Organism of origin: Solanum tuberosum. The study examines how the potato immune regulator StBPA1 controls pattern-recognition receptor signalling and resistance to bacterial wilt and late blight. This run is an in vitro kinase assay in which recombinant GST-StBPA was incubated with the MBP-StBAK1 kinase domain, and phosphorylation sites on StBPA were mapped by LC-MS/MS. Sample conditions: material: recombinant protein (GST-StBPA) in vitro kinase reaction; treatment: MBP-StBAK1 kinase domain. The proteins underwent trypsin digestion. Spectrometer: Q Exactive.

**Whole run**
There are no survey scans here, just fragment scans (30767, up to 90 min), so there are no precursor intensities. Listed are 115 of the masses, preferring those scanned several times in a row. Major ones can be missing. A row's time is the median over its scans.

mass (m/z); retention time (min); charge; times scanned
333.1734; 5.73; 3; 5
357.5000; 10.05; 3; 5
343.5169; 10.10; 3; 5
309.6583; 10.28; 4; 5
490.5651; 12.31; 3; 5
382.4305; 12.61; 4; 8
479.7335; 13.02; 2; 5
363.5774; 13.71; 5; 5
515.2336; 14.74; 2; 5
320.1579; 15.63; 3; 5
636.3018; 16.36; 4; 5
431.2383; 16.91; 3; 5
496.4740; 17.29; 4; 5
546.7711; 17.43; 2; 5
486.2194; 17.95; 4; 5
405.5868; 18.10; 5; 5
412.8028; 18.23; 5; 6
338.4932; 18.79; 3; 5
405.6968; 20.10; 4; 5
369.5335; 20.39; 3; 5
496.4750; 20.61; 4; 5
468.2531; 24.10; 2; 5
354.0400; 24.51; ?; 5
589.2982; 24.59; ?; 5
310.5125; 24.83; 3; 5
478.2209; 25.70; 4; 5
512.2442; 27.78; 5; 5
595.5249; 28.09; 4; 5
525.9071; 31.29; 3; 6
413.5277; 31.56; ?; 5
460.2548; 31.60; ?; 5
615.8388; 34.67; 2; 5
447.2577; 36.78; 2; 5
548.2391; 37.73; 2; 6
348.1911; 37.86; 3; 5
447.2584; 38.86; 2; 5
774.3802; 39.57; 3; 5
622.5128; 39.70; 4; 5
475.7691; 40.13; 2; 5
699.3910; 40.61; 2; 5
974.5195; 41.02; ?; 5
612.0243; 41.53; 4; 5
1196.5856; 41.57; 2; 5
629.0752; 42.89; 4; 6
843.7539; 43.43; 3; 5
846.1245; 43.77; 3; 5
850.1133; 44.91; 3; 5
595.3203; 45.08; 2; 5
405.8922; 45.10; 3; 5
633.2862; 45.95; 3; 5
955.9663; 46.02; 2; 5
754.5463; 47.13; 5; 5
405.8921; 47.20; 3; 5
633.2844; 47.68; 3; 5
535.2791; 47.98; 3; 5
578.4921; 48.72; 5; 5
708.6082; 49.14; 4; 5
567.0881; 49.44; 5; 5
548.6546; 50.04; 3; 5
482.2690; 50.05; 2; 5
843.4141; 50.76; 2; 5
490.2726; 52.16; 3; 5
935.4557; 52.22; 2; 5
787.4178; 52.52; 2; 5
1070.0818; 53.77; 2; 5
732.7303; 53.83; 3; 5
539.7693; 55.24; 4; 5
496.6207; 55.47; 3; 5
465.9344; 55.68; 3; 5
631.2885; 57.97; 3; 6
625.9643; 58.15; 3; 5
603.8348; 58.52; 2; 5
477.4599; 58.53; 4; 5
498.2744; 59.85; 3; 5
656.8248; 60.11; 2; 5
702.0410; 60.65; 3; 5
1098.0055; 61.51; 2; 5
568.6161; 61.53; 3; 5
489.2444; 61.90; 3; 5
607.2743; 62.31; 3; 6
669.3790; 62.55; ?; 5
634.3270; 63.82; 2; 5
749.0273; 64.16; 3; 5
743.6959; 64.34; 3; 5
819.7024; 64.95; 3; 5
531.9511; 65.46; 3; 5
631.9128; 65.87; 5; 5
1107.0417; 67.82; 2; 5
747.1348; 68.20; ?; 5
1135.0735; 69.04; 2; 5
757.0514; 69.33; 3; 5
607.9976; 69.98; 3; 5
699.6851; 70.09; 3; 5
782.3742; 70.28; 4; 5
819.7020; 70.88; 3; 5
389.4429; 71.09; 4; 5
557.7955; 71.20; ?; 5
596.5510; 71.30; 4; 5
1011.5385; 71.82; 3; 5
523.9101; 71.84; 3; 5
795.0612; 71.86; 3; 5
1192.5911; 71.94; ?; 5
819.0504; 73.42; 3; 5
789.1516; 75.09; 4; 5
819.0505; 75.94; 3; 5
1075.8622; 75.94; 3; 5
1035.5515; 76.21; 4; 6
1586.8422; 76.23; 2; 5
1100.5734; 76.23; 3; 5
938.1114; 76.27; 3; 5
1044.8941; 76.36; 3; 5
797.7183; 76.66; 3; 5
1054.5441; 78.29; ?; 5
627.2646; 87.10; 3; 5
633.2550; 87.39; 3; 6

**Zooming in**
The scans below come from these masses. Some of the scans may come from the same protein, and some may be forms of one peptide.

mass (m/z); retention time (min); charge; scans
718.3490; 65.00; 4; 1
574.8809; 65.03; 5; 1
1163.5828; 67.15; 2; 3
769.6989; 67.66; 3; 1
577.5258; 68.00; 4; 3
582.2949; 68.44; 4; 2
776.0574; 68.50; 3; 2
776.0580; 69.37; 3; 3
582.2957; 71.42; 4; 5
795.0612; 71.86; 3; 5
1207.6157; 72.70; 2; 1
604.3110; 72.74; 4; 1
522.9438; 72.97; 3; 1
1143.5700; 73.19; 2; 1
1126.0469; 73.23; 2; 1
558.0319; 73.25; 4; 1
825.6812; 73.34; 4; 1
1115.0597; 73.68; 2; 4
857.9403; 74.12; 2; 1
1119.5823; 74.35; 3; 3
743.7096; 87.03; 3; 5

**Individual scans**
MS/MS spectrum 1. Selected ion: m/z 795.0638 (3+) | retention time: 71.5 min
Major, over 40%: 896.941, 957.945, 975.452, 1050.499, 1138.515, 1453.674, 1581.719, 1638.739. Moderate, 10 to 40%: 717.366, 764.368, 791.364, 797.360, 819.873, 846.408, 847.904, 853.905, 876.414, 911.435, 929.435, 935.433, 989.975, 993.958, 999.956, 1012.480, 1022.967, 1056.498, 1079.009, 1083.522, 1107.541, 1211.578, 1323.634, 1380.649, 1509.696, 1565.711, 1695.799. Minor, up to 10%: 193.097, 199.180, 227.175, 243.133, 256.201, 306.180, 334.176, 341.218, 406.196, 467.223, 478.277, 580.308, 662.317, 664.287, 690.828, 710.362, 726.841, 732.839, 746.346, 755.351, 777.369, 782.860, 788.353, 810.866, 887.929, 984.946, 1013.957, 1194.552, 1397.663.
Candidate: LLLEYLEEK[Glutaryl]YEEHLYER (confidence 0.90)
Assigned peaks: 199.180: a2, 227.175: b2, 243.133: int(LE), 406.196: int(K[Glutaryl]Y), 467.223: y3, 580.308: y4, 664.287: int(EEK[Glutaryl]Y), 690.828: y9^2, 717.366: y5, 746.346: y10-H2O^2, 755.351: y10^2, 810.866: y11-H2O^2, 819.873: y11^2, 846.408: y6, 876.414: y12^2, 957.945: y13^2, 975.452: y7, 1013.957: y14-NH3^2, 1079.009: y15^2, 1138.515: y8, 1380.649: y9, 1509.696: y10, 1638.739: y11

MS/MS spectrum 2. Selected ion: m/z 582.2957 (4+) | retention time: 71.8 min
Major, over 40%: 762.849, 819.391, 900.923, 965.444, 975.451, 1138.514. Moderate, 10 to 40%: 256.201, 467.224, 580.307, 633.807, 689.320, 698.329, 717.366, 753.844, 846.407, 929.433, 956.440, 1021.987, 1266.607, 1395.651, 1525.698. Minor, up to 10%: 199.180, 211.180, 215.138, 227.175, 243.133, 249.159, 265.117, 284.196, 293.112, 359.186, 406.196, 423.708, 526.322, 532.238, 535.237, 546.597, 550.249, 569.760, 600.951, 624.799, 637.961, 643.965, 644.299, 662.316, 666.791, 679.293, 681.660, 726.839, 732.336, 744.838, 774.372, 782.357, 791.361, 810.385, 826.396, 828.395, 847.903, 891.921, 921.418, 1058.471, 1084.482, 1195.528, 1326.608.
Candidate: [Carbamidomethyl]-LLLEYLEEKYEEHLYER (confidence 0.40)
Assigned peaks: 199.180: int(LL-CO), 215.138: int(LE-CO), 227.175: int(LL), 243.133: int(LE), 256.201: a2, 265.117: int(EY-CO), 284.196: b2, 293.112: int(EY), 359.186: y5^2, 406.196: int(LEY), 423.708: y6^2, 467.224: y3, 526.322: b4, 535.237: int(EYLE), 546.597: y12^3, 550.249: int(EEKY), 569.760: y8^2, 580.307: y4, 600.951: y13^3, 624.799: y9-H2O^2, 633.807: y9^2, 643.965: y14^3, 644.299: y14^3+i, 681.660: y15^3, 689.320: y10-H2O^2, 698.329: y10^2, 717.366: y5, 753.844: y11-H2O^2, 762.849: y11^2, 810.385: y12-H2O^2, 819.391: y12^2, 828.395: y6-H2O, 846.407: y6, 891.921: y13-H2O^2, 900.923: y13^2, 956.440: y14-H2O^2, 965.444: y14^2, 975.451: y7, 1021.987: y15^2, 1138.514: y8, 1266.607: y9, 1395.651: y10

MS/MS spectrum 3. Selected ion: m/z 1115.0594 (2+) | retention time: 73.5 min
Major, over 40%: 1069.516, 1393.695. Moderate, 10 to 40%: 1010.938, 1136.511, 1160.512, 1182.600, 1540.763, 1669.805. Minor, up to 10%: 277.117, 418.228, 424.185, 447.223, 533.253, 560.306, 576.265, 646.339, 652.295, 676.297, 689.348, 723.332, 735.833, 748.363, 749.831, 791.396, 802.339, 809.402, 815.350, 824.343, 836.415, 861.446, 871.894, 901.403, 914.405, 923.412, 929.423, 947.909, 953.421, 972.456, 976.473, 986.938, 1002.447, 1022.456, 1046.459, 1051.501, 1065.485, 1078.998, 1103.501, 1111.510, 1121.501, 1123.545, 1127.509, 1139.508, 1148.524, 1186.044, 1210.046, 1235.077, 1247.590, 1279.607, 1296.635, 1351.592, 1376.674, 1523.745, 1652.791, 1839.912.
Candidate: FELGLEFPNLPYYIDGDVK (confidence 0.99)
Assigned peaks: 277.117: b2, 418.228: y4, 424.185: int(PYY), 447.223: b4, 533.253: y5, 560.306: b5, 646.339: y6, 652.295: int(PYYID), 689.348: b6, 748.363: int(PNLPYY), 791.396: y7-H2O, 809.402: y7, 836.415: b7, 972.456: y8, 1051.501: y9-H2O, 1069.516: y9, 1182.600: y10, 1279.607: y11-NH3, 1296.635: y11, 1376.674: y12-NH3, 1393.695: y12, 1523.745: y13-NH3, 1540.763: y13, 1652.791: y14-NH3, 1669.805: y14, 1839.912: y16

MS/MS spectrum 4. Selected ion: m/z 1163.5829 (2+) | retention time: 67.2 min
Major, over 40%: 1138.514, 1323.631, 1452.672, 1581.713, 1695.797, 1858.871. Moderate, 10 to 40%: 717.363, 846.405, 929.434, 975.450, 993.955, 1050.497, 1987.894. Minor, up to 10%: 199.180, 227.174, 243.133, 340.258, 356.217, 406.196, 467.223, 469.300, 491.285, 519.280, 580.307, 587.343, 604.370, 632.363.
Relative to scan 1, the neutral mass is about 57.02 Da lighter. Recurring here: scan 1's b2, y3, y4, y5, y6, y7 and y8. Shifted by that mass, divided by the ion's charge: scan 1's y9 to 1323.631, y10 to 1452.672, y11 to 1581.713, y13^2 to 929.434, y15^2 to 1050.497.
Candidate: LLLEYLEEK[Carbamidomethyl]YEEHLYER (confidence 0.85)
Assigned peaks: 199.180: a2, 227.174: b2, 243.133: int(LE), 340.258: b3, 356.217: int(LLE), 406.196: int(LEY), 467.223: y3, 469.300: b4, 519.280: int(LLEY), 580.307: y4, 604.370: a5, 632.363: b5, 717.363: y5, 846.405: y6, 929.434: y13^2, 975.450: y7, 993.955: y14^2, 1050.497: y15^2, 1138.514: y8, 1323.631: y9, 1452.672: y10, 1581.713: y11

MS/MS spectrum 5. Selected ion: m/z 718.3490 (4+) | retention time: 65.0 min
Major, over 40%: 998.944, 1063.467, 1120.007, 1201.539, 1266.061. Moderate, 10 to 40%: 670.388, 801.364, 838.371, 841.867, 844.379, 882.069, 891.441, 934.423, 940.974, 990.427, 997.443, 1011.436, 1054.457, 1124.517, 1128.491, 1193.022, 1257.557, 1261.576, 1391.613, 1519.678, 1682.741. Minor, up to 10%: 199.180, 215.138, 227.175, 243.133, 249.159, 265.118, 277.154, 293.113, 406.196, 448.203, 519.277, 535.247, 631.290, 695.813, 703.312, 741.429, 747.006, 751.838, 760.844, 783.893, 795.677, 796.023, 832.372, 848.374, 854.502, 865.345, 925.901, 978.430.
Compared with scan 4, this peptide measures about 544.22 Da heavier. Shared peaks include that scan's b2. Shifted by that mass, divided by the ion's charge: scan 4's y3 to 1011.436 (y8 here), y4 to 1124.517 (y9 here), y5 to 1261.576 (y10 here), y13^2 to 1201.539 (y18^2 here), y14^2 to 1266.061 (y19^2 here).
Candidate: LLLEYLEEK[Carbamidomethyl]YEEHLYERDEGDK (confidence 0.90)
Assigned peaks: 199.180: a2, 215.138: int(LE-CO), 227.175: b2, 243.133: int(LE), 249.159: int(YL-CO), 265.118: int(EY-CO), 277.154: int(YL), 293.113: int(EY), 406.196: int(LEY), 448.203: y4, 519.277: int(LLEY), 631.290: y10^2, 695.813: y11^2, 747.006: y17^3, 801.364: y18^3, 841.867: y13^2, 844.379: y19^3, 848.374: y7, 882.069: y20^3, 934.423: y14^2, 990.427: y15-NH3^2, 998.944: y15^2, 1011.436: y8, 1054.457: y16-H2O^2, 1063.467: y16^2, 1120.007: y17^2, 1124.517: y9, 1193.022: y18-NH3^2, 1201.539: y18^2, 1257.557: y19-NH3^2, 1261.576: y10, 1266.061: y19^2

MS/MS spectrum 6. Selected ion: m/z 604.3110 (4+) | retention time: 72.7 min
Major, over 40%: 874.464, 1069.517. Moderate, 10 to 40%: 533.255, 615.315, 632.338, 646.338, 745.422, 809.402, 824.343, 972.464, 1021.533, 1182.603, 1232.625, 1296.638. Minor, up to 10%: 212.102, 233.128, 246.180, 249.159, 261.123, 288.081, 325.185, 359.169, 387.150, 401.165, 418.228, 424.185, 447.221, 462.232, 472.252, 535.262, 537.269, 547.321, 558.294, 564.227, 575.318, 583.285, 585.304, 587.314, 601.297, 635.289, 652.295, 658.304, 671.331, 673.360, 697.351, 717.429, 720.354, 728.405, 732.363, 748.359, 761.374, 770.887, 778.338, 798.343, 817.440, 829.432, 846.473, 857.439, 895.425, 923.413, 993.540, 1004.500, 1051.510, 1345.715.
Candidate: K[Carbamidomethyl]FELGLEFPNLPYYIDGDVK (confidence 0.45); or [Carbamidomethyl]-KFELGLEFPNLPYYIDGDVK (confidence 0.25); or KFE[Carbamidomethyl]LGLEFPNLPYYIDGDVK (confidence 0.05)
Assigned peaks (top candidate): 212.102: int(PN), 233.128: int(PY-CO), 246.180: y2, 261.123: int(PY), 288.081: int(DGD), 325.185: int(PNL), 359.169: int(FPN), 387.150: int(DGDV), 401.165: int(IDGD), 418.228: y4, 424.185: int(PYY), 447.221: int(FELG), 462.232: b3, 472.252: int(FPNL), 533.255: y5, 535.262: y9^2, 537.269: int(LPYY), 547.321: a4, 558.294: b4-NH3, 575.318: b4, 583.285: y10-NH3^2, 585.304: int(PNLPY), 615.315: b5-NH3, 632.338: b5, 646.338: y6, 652.295: int(PYYID), 673.360: b11^2, 697.351: y12^2, 717.429: a6, 745.422: b6, 748.359: int(PNLPYY), 770.887: y13^2, 809.402: y7, 846.473: a7, 857.439: b7-NH3, 874.464: b7, 972.464: y8, 993.540: a8, 1004.500: b8-NH3, 1021.533: b8, 1051.510: y9-H2O, 1069.517: y9, 1182.603: y10, 1232.625: b10, 1296.638: y11, 1345.715: b11

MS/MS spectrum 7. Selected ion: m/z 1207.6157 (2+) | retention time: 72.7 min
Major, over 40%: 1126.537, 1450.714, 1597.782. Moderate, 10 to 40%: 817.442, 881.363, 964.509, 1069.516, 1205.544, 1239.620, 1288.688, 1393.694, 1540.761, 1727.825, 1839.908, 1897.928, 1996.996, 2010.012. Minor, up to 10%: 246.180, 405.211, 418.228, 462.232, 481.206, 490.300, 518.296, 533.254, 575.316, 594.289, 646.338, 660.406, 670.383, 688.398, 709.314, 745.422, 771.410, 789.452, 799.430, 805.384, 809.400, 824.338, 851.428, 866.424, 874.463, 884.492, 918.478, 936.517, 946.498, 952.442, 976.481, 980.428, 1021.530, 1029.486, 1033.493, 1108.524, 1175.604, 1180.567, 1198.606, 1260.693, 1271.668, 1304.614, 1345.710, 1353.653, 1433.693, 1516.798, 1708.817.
Candidate: unidentified

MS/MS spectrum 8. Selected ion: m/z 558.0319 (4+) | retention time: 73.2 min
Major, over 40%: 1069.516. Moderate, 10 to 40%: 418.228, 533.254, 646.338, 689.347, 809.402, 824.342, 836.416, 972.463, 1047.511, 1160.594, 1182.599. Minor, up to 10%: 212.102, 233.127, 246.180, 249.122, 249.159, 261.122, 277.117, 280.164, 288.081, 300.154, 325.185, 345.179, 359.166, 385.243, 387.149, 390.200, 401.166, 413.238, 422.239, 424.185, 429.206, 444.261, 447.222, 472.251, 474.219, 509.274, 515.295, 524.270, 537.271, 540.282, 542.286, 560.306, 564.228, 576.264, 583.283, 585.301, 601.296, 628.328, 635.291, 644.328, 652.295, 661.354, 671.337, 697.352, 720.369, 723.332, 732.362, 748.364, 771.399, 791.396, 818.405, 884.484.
The same neutral mass as scan 3, at another charge and at about the same time. The peaks in common include scan 3's b7, y4, y5, y6, y7, y8, y9 and y10.
Candidate: FELGLEFPNLPYYIDGDVK (confidence 0.99)
Assigned peaks: 212.102: int(PN), 233.127: int(PY-CO), 246.180: y2, 249.122: a2, 261.122: int(PY), 277.117: b2, 288.081: int(DGD), 300.154: int(ELG), 325.185: int(PNL), 387.149: int(DGDV), 390.200: b3, 401.166: int(IDGD), 413.238: int(ELGL), 418.228: y4, 422.239: int(PNLP), 424.185: int(PYY), 447.222: b4, 472.251: int(FPNL), 533.254: y5, 537.271: int(LPYY), 560.306: b5, 585.301: int(PNLPY), 628.328: y6-H2O, 646.338: y6, 652.295: int(PYYID), 661.354: a6, 671.337: b6-H2O, 689.347: b6, 697.352: y12^2, 748.364: int(PNLPYY), 791.396: y7-H2O, 809.402: y7, 818.405: b7-H2O, 836.416: b7, 972.463: y8, 1047.511: b9, 1069.516: y9, 1160.594: b10, 1182.599: y10

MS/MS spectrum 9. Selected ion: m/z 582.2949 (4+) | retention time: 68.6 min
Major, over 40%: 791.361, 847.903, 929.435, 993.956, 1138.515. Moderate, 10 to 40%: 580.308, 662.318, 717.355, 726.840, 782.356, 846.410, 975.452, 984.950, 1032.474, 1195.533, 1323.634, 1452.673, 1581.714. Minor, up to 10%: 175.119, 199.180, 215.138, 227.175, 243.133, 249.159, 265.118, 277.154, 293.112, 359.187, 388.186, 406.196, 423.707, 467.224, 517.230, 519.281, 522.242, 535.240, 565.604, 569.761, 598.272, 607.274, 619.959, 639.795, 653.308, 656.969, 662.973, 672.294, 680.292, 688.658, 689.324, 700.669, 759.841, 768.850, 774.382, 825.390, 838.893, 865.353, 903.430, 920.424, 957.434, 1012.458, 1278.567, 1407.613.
The same neutral mass as scan 4, in a different charge state. Recurring here: scan 4's y6, y7, y8, y9, y10, y11, y13^2 and y14^2.
Candidate: LLLEYLEEK[Carbamidomethyl]YEEHLYER (confidence 0.70)
Assigned peaks: 175.119: y1, 199.180: a2, 215.138: int(LE-CO), 227.175: b2, 243.133: int(LE), 249.159: int(YL-CO), 265.118: int(EY-CO), 277.154: int(YL), 293.112: int(EY), 359.187: y5^2, 388.186: int(LEY-H2O), 406.196: int(LEY), 423.707: y6^2, 467.224: y3, 519.281: int(LLEY), 535.240: int(EYLE), 565.604: y12^3, 569.761: y8^2, 580.308: y4, 607.274: int(EEK[Carbamidomethyl]Y), 619.959: y13^3, 653.308: y9-H2O^2, 662.318: y9^2, 662.973: y14^3, 700.669: y15^3, 726.840: y10^2, 782.356: y11-H2O^2, 791.361: y11^2, 838.893: y12-H2O^2, 846.410: y6, 847.903: y12^2, 920.424: y13-H2O^2, 929.435: y13^2, 957.434: y7-H2O, 975.452: y7, 984.950: y14-H2O^2, 993.956: y14^2, 1138.515: y8, 1323.634: y9, 1452.673: y10, 1581.714: y11

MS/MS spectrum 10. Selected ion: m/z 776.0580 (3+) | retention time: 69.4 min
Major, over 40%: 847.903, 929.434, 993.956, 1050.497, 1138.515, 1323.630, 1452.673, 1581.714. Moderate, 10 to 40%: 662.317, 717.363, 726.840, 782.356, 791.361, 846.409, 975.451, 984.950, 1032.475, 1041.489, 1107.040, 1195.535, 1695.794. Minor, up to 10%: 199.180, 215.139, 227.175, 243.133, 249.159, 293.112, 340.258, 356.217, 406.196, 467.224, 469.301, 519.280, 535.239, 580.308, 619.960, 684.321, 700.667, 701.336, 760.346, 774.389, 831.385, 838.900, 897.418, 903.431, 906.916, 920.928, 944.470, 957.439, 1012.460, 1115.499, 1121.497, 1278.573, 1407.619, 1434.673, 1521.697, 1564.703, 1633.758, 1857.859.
The same neutral mass as scan 4, at another charge, but 2 min later. Shared peaks include that scan's y7, y8, y9, y10, y11, y13^2, y14^2 and y15^2.
Candidate: LLLEYLEEK[Carbamidomethyl]YEEHLYER (confidence 0.70)
Assigned peaks: 199.180: a2, 215.139: int(LE-CO), 227.175: b2, 243.133: int(LE), 293.112: int(EY), 340.258: b3, 356.217: int(LLE), 406.196: int(LEY), 467.224: y3, 469.301: b4, 519.280: int(LLEY), 535.239: int(EYLE), 580.308: y4, 662.317: y9^2, 700.667: y15^3, 717.363: y5, 726.840: y10^2, 782.356: y11-H2O^2, 791.361: y11^2, 838.900: y12-H2O^2, 846.409: y6, 847.903: y12^2, 920.928: y13-NH3^2, 929.434: y13^2, 957.439: y7-H2O, 975.451: y7, 984.950: y14-H2O^2, 993.956: y14^2, 1041.489: y15-H2O^2, 1050.497: y15^2, 1107.040: y16^2, 1121.497: y8-NH3, 1138.515: y8, 1323.630: y9, 1434.673: y10-H2O, 1452.673: y10, 1581.714: y11, 1857.859: y13

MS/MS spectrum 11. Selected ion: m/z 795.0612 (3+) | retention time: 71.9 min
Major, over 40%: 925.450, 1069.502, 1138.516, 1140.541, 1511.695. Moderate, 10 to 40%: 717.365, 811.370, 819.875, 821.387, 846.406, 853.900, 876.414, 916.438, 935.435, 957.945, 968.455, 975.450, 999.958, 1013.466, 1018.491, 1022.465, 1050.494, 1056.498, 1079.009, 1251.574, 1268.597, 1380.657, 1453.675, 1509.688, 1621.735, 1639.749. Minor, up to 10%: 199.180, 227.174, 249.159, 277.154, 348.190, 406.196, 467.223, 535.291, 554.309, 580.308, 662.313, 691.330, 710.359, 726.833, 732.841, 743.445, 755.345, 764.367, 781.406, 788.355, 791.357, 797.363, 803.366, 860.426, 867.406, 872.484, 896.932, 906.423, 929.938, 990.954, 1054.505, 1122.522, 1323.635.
The same precursor as scan 1 and at about the same time. Recurring here: scan 1's y8, y9, y10, y10^2, y11^2, y12^2, y13^2 and y15^2.
Candidate: LLLEYLEEK[Glutaryl]YEEHLYER (confidence 0.90)
Assigned peaks: 199.180: a2, 227.174: b2, 406.196: int(LEY), 467.223: y3, 580.308: y4, 717.365: y5, 755.345: y10^2, 811.370: y11-NH3^2, 819.875: y11^2, 846.406: y6, 867.406: y12-H2O^2, 876.414: y12^2, 957.945: y13^2, 975.450: y7, 1013.466: y14-H2O^2, 1022.465: y14^2, 1079.009: y15^2, 1138.516: y8, 1380.657: y9, 1509.688: y10

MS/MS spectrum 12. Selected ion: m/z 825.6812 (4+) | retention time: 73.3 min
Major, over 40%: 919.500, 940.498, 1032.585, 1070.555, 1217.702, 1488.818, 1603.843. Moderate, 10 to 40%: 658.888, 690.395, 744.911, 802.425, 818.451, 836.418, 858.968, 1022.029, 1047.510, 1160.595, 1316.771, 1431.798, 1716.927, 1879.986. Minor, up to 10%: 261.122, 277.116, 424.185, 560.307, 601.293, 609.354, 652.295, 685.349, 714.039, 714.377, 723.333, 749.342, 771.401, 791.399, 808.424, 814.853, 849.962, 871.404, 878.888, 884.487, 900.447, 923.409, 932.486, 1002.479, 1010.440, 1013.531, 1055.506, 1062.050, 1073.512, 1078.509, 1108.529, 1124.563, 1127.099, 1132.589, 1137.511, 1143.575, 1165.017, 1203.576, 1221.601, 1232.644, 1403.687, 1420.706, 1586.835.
Compared with scan 3, this peptide measures about 1070.59 Da heavier. Shared peaks include scan 3's b2, b5 and b7. Shifted by that mass: that scan's y4 to 1488.818 (y13 here), y5 to 1603.843 (y14 here), y6 to 1716.927 (y15 here), y7 to 1879.986 (y16 here).
Candidate: FELGLEFPNLPYYIDGDVK[Carbamidomethyl]LTQSMAIIR (confidence 0.90)
Assigned peaks: 261.122: int(PY), 277.116: b2, 424.185: int(PYY), 560.307: b5, 609.354: y10^2, 652.295: int(PYYID), 658.888: y11^2, 690.395: y6, 714.039: y18^3, 714.377: y18^3+i, 744.911: y13^2, 802.425: y14^2, 808.424: a7, 818.451: y7, 836.418: b7, 849.962: y15-H2O^2, 858.968: y15^2, 919.500: y8, 940.498: y16^2, 1022.029: y17^2, 1032.585: y9, 1047.510: b9, 1062.050: y18-NH3^2, 1070.555: y18^2, 1127.099: y19^2, 1143.575: b10-NH3, 1160.595: b10, 1217.702: y10, 1232.644: y21^2, 1316.771: y11, 1403.687: b12-NH3, 1420.706: b12, 1431.798: y12, 1488.818: y13, 1603.843: y14, 1716.927: y15, 1879.986: y16

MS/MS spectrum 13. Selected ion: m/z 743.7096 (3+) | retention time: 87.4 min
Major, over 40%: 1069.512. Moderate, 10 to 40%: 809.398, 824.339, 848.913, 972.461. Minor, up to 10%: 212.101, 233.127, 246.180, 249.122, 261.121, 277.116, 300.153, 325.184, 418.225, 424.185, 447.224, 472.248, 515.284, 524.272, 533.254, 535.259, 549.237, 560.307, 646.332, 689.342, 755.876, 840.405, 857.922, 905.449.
Same neutral mass as scan 3, at another charge, but 14 min later. Shared peaks include scan 3's b5, b6, y4, y5, y6, y7, y8 and y9.
Candidate: FELGLEFPNLPYYIDGDVK (confidence 0.99)
Assigned peaks: 212.101: int(PN), 233.127: int(PY-CO), 246.180: y2, 249.122: a2, 261.121: int(PY), 277.116: b2, 300.153: int(ELG), 325.184: int(PNL), 418.225: y4, 424.185: int(PYY), 447.224: b4, 533.254: y5, 535.259: y9^2, 560.307: b5, 646.332: y6, 689.342: b6, 809.398: y7, 972.461: y8, 1069.512: y9

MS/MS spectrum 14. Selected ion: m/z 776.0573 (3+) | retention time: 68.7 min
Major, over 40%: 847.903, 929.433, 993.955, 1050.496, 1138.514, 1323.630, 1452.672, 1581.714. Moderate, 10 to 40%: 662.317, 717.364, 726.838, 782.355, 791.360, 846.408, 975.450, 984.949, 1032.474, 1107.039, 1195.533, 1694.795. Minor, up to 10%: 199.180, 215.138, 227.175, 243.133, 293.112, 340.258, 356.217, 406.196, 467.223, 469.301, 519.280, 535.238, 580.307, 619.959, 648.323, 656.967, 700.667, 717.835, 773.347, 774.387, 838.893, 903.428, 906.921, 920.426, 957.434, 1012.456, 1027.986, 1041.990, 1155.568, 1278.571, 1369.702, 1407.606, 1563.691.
The same neutral mass as scan 4, at another charge, but 2 min later. Shared peaks include scan 4's y7, y8, y9, y10, y11, y13^2, y14^2 and y15^2.
Candidate: LLLEYLEEK[Carbamidomethyl]YEEHLYER (confidence 0.70)
Assigned peaks: 199.180: a2, 215.138: int(LE-CO), 227.175: b2, 243.133: int(LE), 293.112: int(EY), 340.258: b3, 356.217: int(LLE), 406.196: int(LEY), 467.223: y3, 469.301: b4, 519.280: int(LLEY), 535.238: int(EYLE), 580.307: y4, 662.317: y9^2, 700.667: y15^3, 717.364: y5, 717.835: y10-H2O^2, 726.838: y10^2, 782.355: y11-H2O^2, 791.360: y11^2, 838.893: y12-H2O^2, 846.408: y6, 847.903: y12^2, 920.426: y13-H2O^2, 929.433: y13^2, 957.434: y7-H2O, 975.450: y7, 984.949: y14-H2O^2, 993.955: y14^2, 1041.990: y15-NH3^2, 1050.496: y15^2, 1107.039: y16^2, 1138.514: y8, 1323.630: y9, 1452.672: y10, 1563.691: y11-H2O, 1581.714: y11, 1694.795: y12

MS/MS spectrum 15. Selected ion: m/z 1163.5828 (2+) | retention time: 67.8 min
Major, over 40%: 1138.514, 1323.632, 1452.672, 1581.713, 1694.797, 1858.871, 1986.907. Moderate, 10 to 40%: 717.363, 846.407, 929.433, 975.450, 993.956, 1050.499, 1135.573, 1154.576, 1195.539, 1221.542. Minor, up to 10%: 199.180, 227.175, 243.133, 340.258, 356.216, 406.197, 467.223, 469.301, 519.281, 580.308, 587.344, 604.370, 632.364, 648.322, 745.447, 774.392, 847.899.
Same precursor as scan 4. Recurring here: scan 4's y7, y8, y9, y10, y11, y13^2, y14^2 and y15^2.
Candidate: LLLEYLEEK[Carbamidomethyl]YEEHLYER (confidence 0.70)
Assigned peaks: 199.180: a2, 227.175: b2, 243.133: int(LE), 340.258: b3, 356.216: int(LLE), 406.197: int(LEY), 467.223: y3, 469.301: b4, 519.281: int(LLEY), 580.308: y4, 604.370: a5, 632.364: b5, 717.363: y5, 745.447: b6, 846.407: y6, 847.899: y12^2, 929.433: y13^2, 975.450: y7, 993.956: y14^2, 1050.499: y15^2, 1138.514: y8, 1154.576: p-H2O^2, 1323.632: y9, 1452.672: y10, 1581.713: y11, 1694.797: y12, 1986.907: y14

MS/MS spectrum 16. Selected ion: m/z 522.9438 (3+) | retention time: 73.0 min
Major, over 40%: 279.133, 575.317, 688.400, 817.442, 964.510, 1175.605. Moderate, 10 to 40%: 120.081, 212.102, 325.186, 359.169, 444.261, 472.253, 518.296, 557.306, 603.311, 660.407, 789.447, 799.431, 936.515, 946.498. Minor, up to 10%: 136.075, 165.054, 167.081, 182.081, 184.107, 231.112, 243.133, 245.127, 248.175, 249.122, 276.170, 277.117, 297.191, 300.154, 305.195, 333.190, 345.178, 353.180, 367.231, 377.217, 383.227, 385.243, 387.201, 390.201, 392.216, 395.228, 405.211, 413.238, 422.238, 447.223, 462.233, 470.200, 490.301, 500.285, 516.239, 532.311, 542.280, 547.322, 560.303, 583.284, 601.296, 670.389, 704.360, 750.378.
Candidate: KFELGLEFPNLPY (confidence 0.99)
Assigned peaks: 120.081: immonium F, 136.075: immonium Y, 182.081: y1, 184.107: int(PN-CO), 212.102: int(PN), 243.133: int(EL), 245.127: int(FP), 248.175: a2, 249.122: int(FE-CO), 276.170: b2, 277.117: int(FE), 279.133: y2, 300.154: int(ELG), 325.186: int(PNL), 359.169: int(FPN), 377.217: a3, 387.201: b3-H2O, 390.201: int(FEL), 392.216: y3, 405.211: b3, 413.238: int(ELGL), 422.238: int(PNLP), 447.223: int(FELG), 472.253: int(FPNL), 490.301: a4, 500.285: b4-H2O, 518.296: b4, 547.322: a5, 557.306: b5-H2O, 575.317: b5, 603.311: y5, 660.407: a6, 670.389: b6-H2O, 688.400: b6, 750.378: y6, 789.447: a7, 799.431: b7-H2O, 817.442: b7, 936.515: a8, 946.498: b8-H2O, 964.510: b8, 1175.605: b10

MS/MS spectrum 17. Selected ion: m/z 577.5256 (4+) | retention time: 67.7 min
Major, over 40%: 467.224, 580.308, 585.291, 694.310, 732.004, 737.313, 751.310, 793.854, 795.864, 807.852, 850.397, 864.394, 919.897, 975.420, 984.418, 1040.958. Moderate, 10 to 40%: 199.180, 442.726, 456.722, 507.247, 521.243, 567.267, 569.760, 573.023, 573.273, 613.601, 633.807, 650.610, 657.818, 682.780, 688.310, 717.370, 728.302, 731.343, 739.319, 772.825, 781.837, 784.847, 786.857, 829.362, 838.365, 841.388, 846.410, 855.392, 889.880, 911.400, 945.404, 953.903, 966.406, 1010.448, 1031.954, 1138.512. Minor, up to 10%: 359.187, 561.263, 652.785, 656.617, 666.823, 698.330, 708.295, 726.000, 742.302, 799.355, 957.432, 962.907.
Relative to scan 4, the neutral mass is about 19.08 Da lighter. Recurring here: that scan's y3, y4, y5, y6 and y8. Shifted by that mass, divided by the ion's charge: scan 4's y13^2 to 919.897, y14^2 to 984.418, y15^2 to 1040.958.
Candidate: LLLEYLEEKYEEHLYER, carrying a calcium ion in place of two protons (+37.947 Da) at an undetermined site (confidence 0.90)
Assigned peaks: 199.180: a2, 359.187: y5^2, 467.224: y3, 569.760: y8^2, 573.023: p-H2O^4, 573.273: p-NH3^4, 580.308: y4, 585.291: b9^2, 613.601: y13^3, 633.807: y9^2, 656.617: y14^3, 657.818: b10-H2O^2, 666.823: b10^2, 694.310: y15^3, 698.330: y10^2, 717.370: y5, 731.343: b11^2, 732.004: y16^3, 772.825: y11-H2O^2, 786.857: b12-H2O^2, 795.864: b12^2, 829.362: y12-H2O^2, 838.365: y12^2, 846.410: y6, 855.392: b13-H2O^2, 864.394: b13^2, 919.897: y13^2, 957.432: y7-H2O, 975.420: y14-H2O^2, 984.418: y14^2, 1031.954: y15-H2O^2, 1040.958: y15^2, 1138.512: y8

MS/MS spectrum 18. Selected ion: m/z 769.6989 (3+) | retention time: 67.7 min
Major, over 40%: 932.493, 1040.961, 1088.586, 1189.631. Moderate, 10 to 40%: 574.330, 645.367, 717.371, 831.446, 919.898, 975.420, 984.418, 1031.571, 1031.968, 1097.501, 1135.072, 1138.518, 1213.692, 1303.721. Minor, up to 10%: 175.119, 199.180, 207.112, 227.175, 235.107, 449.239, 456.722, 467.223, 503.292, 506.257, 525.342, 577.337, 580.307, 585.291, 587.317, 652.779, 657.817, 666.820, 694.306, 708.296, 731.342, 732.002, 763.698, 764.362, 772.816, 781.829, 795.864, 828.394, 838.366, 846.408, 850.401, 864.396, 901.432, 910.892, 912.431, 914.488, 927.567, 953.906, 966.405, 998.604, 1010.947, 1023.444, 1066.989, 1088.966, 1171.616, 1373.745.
Same neutral mass as scan 17, at another charge and at about the same time. Shared peaks include that scan's y6, y8, y12^2, y13^2, y14^2, y15^2, y15^3 and y16^3.
Candidate: LLLEYLEEKYEEHLYER, carrying a calcium ion in place of two protons (+37.947 Da) at an undetermined site (confidence 0.90)
Assigned peaks: 175.119: y1, 199.180: a2, 227.175: b2, 467.223: y3, 580.307: y4, 585.291: b9^2, 657.817: b10-H2O^2, 666.820: b10^2, 694.306: y15^3, 717.371: y5, 731.342: b11^2, 732.002: y16^3, 763.698: p-H2O^3, 772.816: y11-H2O^2, 781.829: y11^2, 795.864: b12^2, 828.394: y6-H2O, 838.366: y12^2, 846.408: y6, 864.396: b13^2, 910.892: y13-H2O^2, 912.431: b7, 919.898: y13^2, 975.420: y14-H2O^2, 984.418: y14^2, 1040.961: y15^2, 1066.989: b16^2, 1097.501: y16^2, 1138.518: y8

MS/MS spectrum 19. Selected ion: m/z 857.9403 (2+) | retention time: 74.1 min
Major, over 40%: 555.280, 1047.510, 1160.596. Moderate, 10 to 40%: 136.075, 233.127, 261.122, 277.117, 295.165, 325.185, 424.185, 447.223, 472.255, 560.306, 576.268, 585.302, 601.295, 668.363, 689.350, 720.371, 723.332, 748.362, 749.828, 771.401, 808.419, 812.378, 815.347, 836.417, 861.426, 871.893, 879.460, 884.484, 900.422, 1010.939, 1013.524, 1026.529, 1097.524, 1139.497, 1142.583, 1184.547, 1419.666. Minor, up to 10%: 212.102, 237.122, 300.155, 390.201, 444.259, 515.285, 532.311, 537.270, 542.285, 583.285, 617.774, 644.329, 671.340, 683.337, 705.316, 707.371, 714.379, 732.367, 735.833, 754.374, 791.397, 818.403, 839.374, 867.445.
Relative to scan 8, this peptide measures about 514.23 Da lighter. Recurring here: scan 8's b2, b3, b4, b5, b6, b7, b9 and b10. Moved by the same mass: scan 8's y7 to 295.165 (y2 here), y9 to 555.280 (y4 here), y10 to 668.363 (y5 here).
Candidate: FELGLEFPNLPYYI (confidence 0.99)
Assigned peaks: 136.075: immonium Y, 212.102: int(PN), 233.127: int(PY-CO), 261.122: int(PY), 277.117: b2, 295.165: y2, 300.155: int(ELG), 325.185: int(PNL), 390.201: b3, 424.185: int(PYY), 447.223: b4, 472.255: int(FPNL), 532.311: a5, 537.270: y4-H2O, 555.280: y4, 560.306: b5, 585.302: int(PNLPY), 668.363: y5, 671.340: b6-H2O, 689.350: b6, 748.362: int(PNLPYY), 808.419: a7, 818.403: b7-H2O, 836.417: b7, 879.460: y7, 1026.529: y8, 1047.510: b9, 1142.583: b10-H2O, 1160.596: b10

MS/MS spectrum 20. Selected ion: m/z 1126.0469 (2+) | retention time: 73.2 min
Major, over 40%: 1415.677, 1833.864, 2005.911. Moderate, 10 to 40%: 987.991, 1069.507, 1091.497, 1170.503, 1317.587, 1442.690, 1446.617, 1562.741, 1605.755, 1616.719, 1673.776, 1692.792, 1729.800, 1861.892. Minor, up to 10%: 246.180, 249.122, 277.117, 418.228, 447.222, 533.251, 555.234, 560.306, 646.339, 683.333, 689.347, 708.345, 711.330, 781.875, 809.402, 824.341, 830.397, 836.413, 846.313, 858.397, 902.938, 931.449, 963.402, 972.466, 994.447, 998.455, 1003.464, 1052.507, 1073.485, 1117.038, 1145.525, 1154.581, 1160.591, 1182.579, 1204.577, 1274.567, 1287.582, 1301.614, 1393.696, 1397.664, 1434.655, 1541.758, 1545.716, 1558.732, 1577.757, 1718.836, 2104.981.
Candidate: no peptide assigned

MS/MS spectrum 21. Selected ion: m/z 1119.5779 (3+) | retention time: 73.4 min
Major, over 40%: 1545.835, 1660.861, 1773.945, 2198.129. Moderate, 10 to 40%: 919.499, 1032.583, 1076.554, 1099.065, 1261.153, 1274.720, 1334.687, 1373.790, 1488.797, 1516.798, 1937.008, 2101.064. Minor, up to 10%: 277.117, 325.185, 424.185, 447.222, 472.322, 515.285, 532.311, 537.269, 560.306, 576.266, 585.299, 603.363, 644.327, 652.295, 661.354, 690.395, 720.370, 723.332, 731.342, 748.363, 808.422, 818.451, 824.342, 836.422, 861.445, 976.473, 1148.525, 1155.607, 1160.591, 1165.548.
Against scan 12, the neutral mass is about 57.02 Da heavier. Shared peaks include scan 12's b2, b5, b7, b10, y6, y7, y8 and y9. Moved by the same mass: scan 12's y10 to 1274.720, y11 to 1373.790, y12 to 1488.797, y13 to 1545.835, y14 to 1660.861.
Candidate: FELGLEFPNLPYYIDGDVK[Glutaryl]LTQSMAIIR (confidence 0.90)
Assigned peaks: 277.117: b2, 325.185: int(PNL), 424.185: int(PYY), 447.222: b4, 472.322: y4, 532.311: a5, 537.269: int(LPYY), 560.306: b5, 585.299: int(PNLPY), 603.363: y5, 652.295: int(PYYID), 690.395: y6, 748.363: int(PNLPYY), 808.422: a7, 818.451: y7, 836.422: b7, 919.499: y8, 1032.583: y9, 1099.065: y18^2, 1155.607: y19^2, 1160.591: b10, 1261.153: y21^2, 1274.720: y10, 1334.687: y22^2, 1373.790: y11, 1488.797: y12, 1545.835: y13, 1660.861: y14, 1773.945: y15, 1937.008: y16

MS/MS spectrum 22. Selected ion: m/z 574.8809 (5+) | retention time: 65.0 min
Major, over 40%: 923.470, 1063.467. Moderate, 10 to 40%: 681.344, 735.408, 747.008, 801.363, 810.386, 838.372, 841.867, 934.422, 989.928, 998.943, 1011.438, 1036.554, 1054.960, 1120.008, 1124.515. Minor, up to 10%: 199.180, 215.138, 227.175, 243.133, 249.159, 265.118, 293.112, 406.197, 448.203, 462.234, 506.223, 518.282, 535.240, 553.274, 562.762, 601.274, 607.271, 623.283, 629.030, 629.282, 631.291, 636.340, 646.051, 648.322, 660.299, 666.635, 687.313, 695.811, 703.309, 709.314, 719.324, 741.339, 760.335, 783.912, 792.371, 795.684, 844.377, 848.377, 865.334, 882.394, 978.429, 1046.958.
Same neutral mass as scan 5, in a different charge state and at about the same time. Recurring here: that scan's y13^2, y14^2, y15^2, y16^2, y17^2, y17^3, y18^3 and y19^3.
Candidate: LLLEYLEEK[Carbamidomethyl]YEEHLYERDEGDK (confidence 0.85)
Assigned peaks: 199.180: a2, 215.138: int(LE-CO), 227.175: b2, 243.133: int(LE), 265.118: int(EY-CO), 293.112: int(EY), 406.197: int(LEY), 448.203: y4, 506.223: y8^2, 535.240: int(EYLE), 562.762: y9^2, 607.271: int(EEK[Carbamidomethyl]Y), 623.283: y14^3, 631.291: y10^2, 695.811: y11^2, 709.314: y16^3, 719.324: y6, 747.008: y17^3, 760.335: y12^2, 801.363: y18^3, 841.867: y13^2, 844.377: y19^3, 848.377: y7, 934.422: y14^2, 989.928: y15-H2O^2, 998.943: y15^2, 1011.438: y8, 1054.960: y16-NH3^2, 1063.467: y16^2, 1120.008: y17^2, 1124.515: y9

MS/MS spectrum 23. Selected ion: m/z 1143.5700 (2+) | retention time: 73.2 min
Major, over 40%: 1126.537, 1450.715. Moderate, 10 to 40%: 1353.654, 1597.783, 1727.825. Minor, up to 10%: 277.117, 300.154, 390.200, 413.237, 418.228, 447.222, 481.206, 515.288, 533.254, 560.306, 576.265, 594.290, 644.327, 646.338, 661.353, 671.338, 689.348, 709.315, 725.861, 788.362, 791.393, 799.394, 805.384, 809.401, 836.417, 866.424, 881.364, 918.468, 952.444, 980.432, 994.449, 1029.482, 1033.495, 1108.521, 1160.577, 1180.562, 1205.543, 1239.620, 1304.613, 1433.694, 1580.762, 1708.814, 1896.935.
Candidate: no reliable match

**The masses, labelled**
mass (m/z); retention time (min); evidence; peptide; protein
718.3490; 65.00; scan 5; LLLEYLEEK[Carbamidomethyl]YEEHLYERDEGDK; Glutathione S-transferase class-mu 26 kDa isozyme (P08515)
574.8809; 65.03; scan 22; LLLEYLEEK[Carbamidomethyl]YEEHLYERDEGDK; Glutathione S-transferase class-mu 26 kDa isozyme (P08515)
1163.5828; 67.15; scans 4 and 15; LLLEYLEEK[Carbamidomethyl]YEEHLYER; Glutathione S-transferase class-mu 26 kDa isozyme (P08515)
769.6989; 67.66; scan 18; LLLEYLEEKYEEHLYER plus a calcium ion in place of two protons (+37.947 Da), site not determined; Glutathione S-transferase class-mu 26 kDa isozyme (P08515)
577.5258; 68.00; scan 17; LLLEYLEEKYEEHLYER + a calcium ion in place of two protons (+37.947 Da) (site open); Glutathione S-transferase class-mu 26 kDa isozyme (P08515)
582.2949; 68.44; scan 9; LLLEYLEEK[Carbamidomethyl]YEEHLYER (uncertain); Glutathione S-transferase class-mu 26 kDa isozyme (P08515), if the peptide is right
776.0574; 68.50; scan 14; LLLEYLEEK[Carbamidomethyl]YEEHLYER (uncertain); Glutathione S-transferase class-mu 26 kDa isozyme (P08515), if the peptide is right
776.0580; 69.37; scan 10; LLLEYLEEK[Carbamidomethyl]YEEHLYER (uncertain); Glutathione S-transferase class-mu 26 kDa isozyme (P08515), if the peptide is right
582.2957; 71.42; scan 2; [Carbamidomethyl]-LLLEYLEEKYEEHLYER (only a guess); Glutathione S-transferase class-mu 26 kDa isozyme (P08515), if the peptide is right
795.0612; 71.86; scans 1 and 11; LLLEYLEEK[Glutaryl]YEEHLYER; Glutathione S-transferase class-mu 26 kDa isozyme (P08515)
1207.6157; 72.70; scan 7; unknown; -
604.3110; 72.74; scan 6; K[Carbamidomethyl]FELGLEFPNLPYYIDGDVK (only a guess); Glutathione S-transferase class-mu 26 kDa isozyme (P08515), if the peptide is right
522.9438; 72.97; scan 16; KFELGLEFPNLPY; Glutathione S-transferase class-mu 26 kDa isozyme (P08515)
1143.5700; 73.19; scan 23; unknown; -
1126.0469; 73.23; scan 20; unknown; -
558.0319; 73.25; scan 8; FELGLEFPNLPYYIDGDVK; Glutathione S-transferase class-mu 26 kDa isozyme (P08515)
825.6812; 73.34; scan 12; FELGLEFPNLPYYIDGDVK[Carbamidomethyl]LTQSMAIIR; Glutathione S-transferase class-mu 26 kDa isozyme (P08515)
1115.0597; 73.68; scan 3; FELGLEFPNLPYYIDGDVK; Glutathione S-transferase class-mu 26 kDa isozyme (P08515)
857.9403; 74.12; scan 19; FELGLEFPNLPYYI; Glutathione S-transferase class-mu 26 kDa isozyme (P08515)
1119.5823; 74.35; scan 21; FELGLEFPNLPYYIDGDVK[Glutaryl]LTQSMAIIR; Glutathione S-transferase class-mu 26 kDa isozyme (P08515)
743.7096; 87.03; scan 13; FELGLEFPNLPYYIDGDVK; Glutathione S-transferase class-mu 26 kDa isozyme (P08515)

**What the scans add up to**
- Scans 1, 3, 4, 5, 8, 11, 12, 13, 16, 17, 18, 19, 21 and 22: 6 peptides of Glutathione S-transferase class-mu 26 kDa isozyme (P08515, Schistosoma japonicum). These scans cover residues 19-40 and 45-73 of its 218 residues. Scans 2, 6, 9, 10, 14 and 15 may belong here too.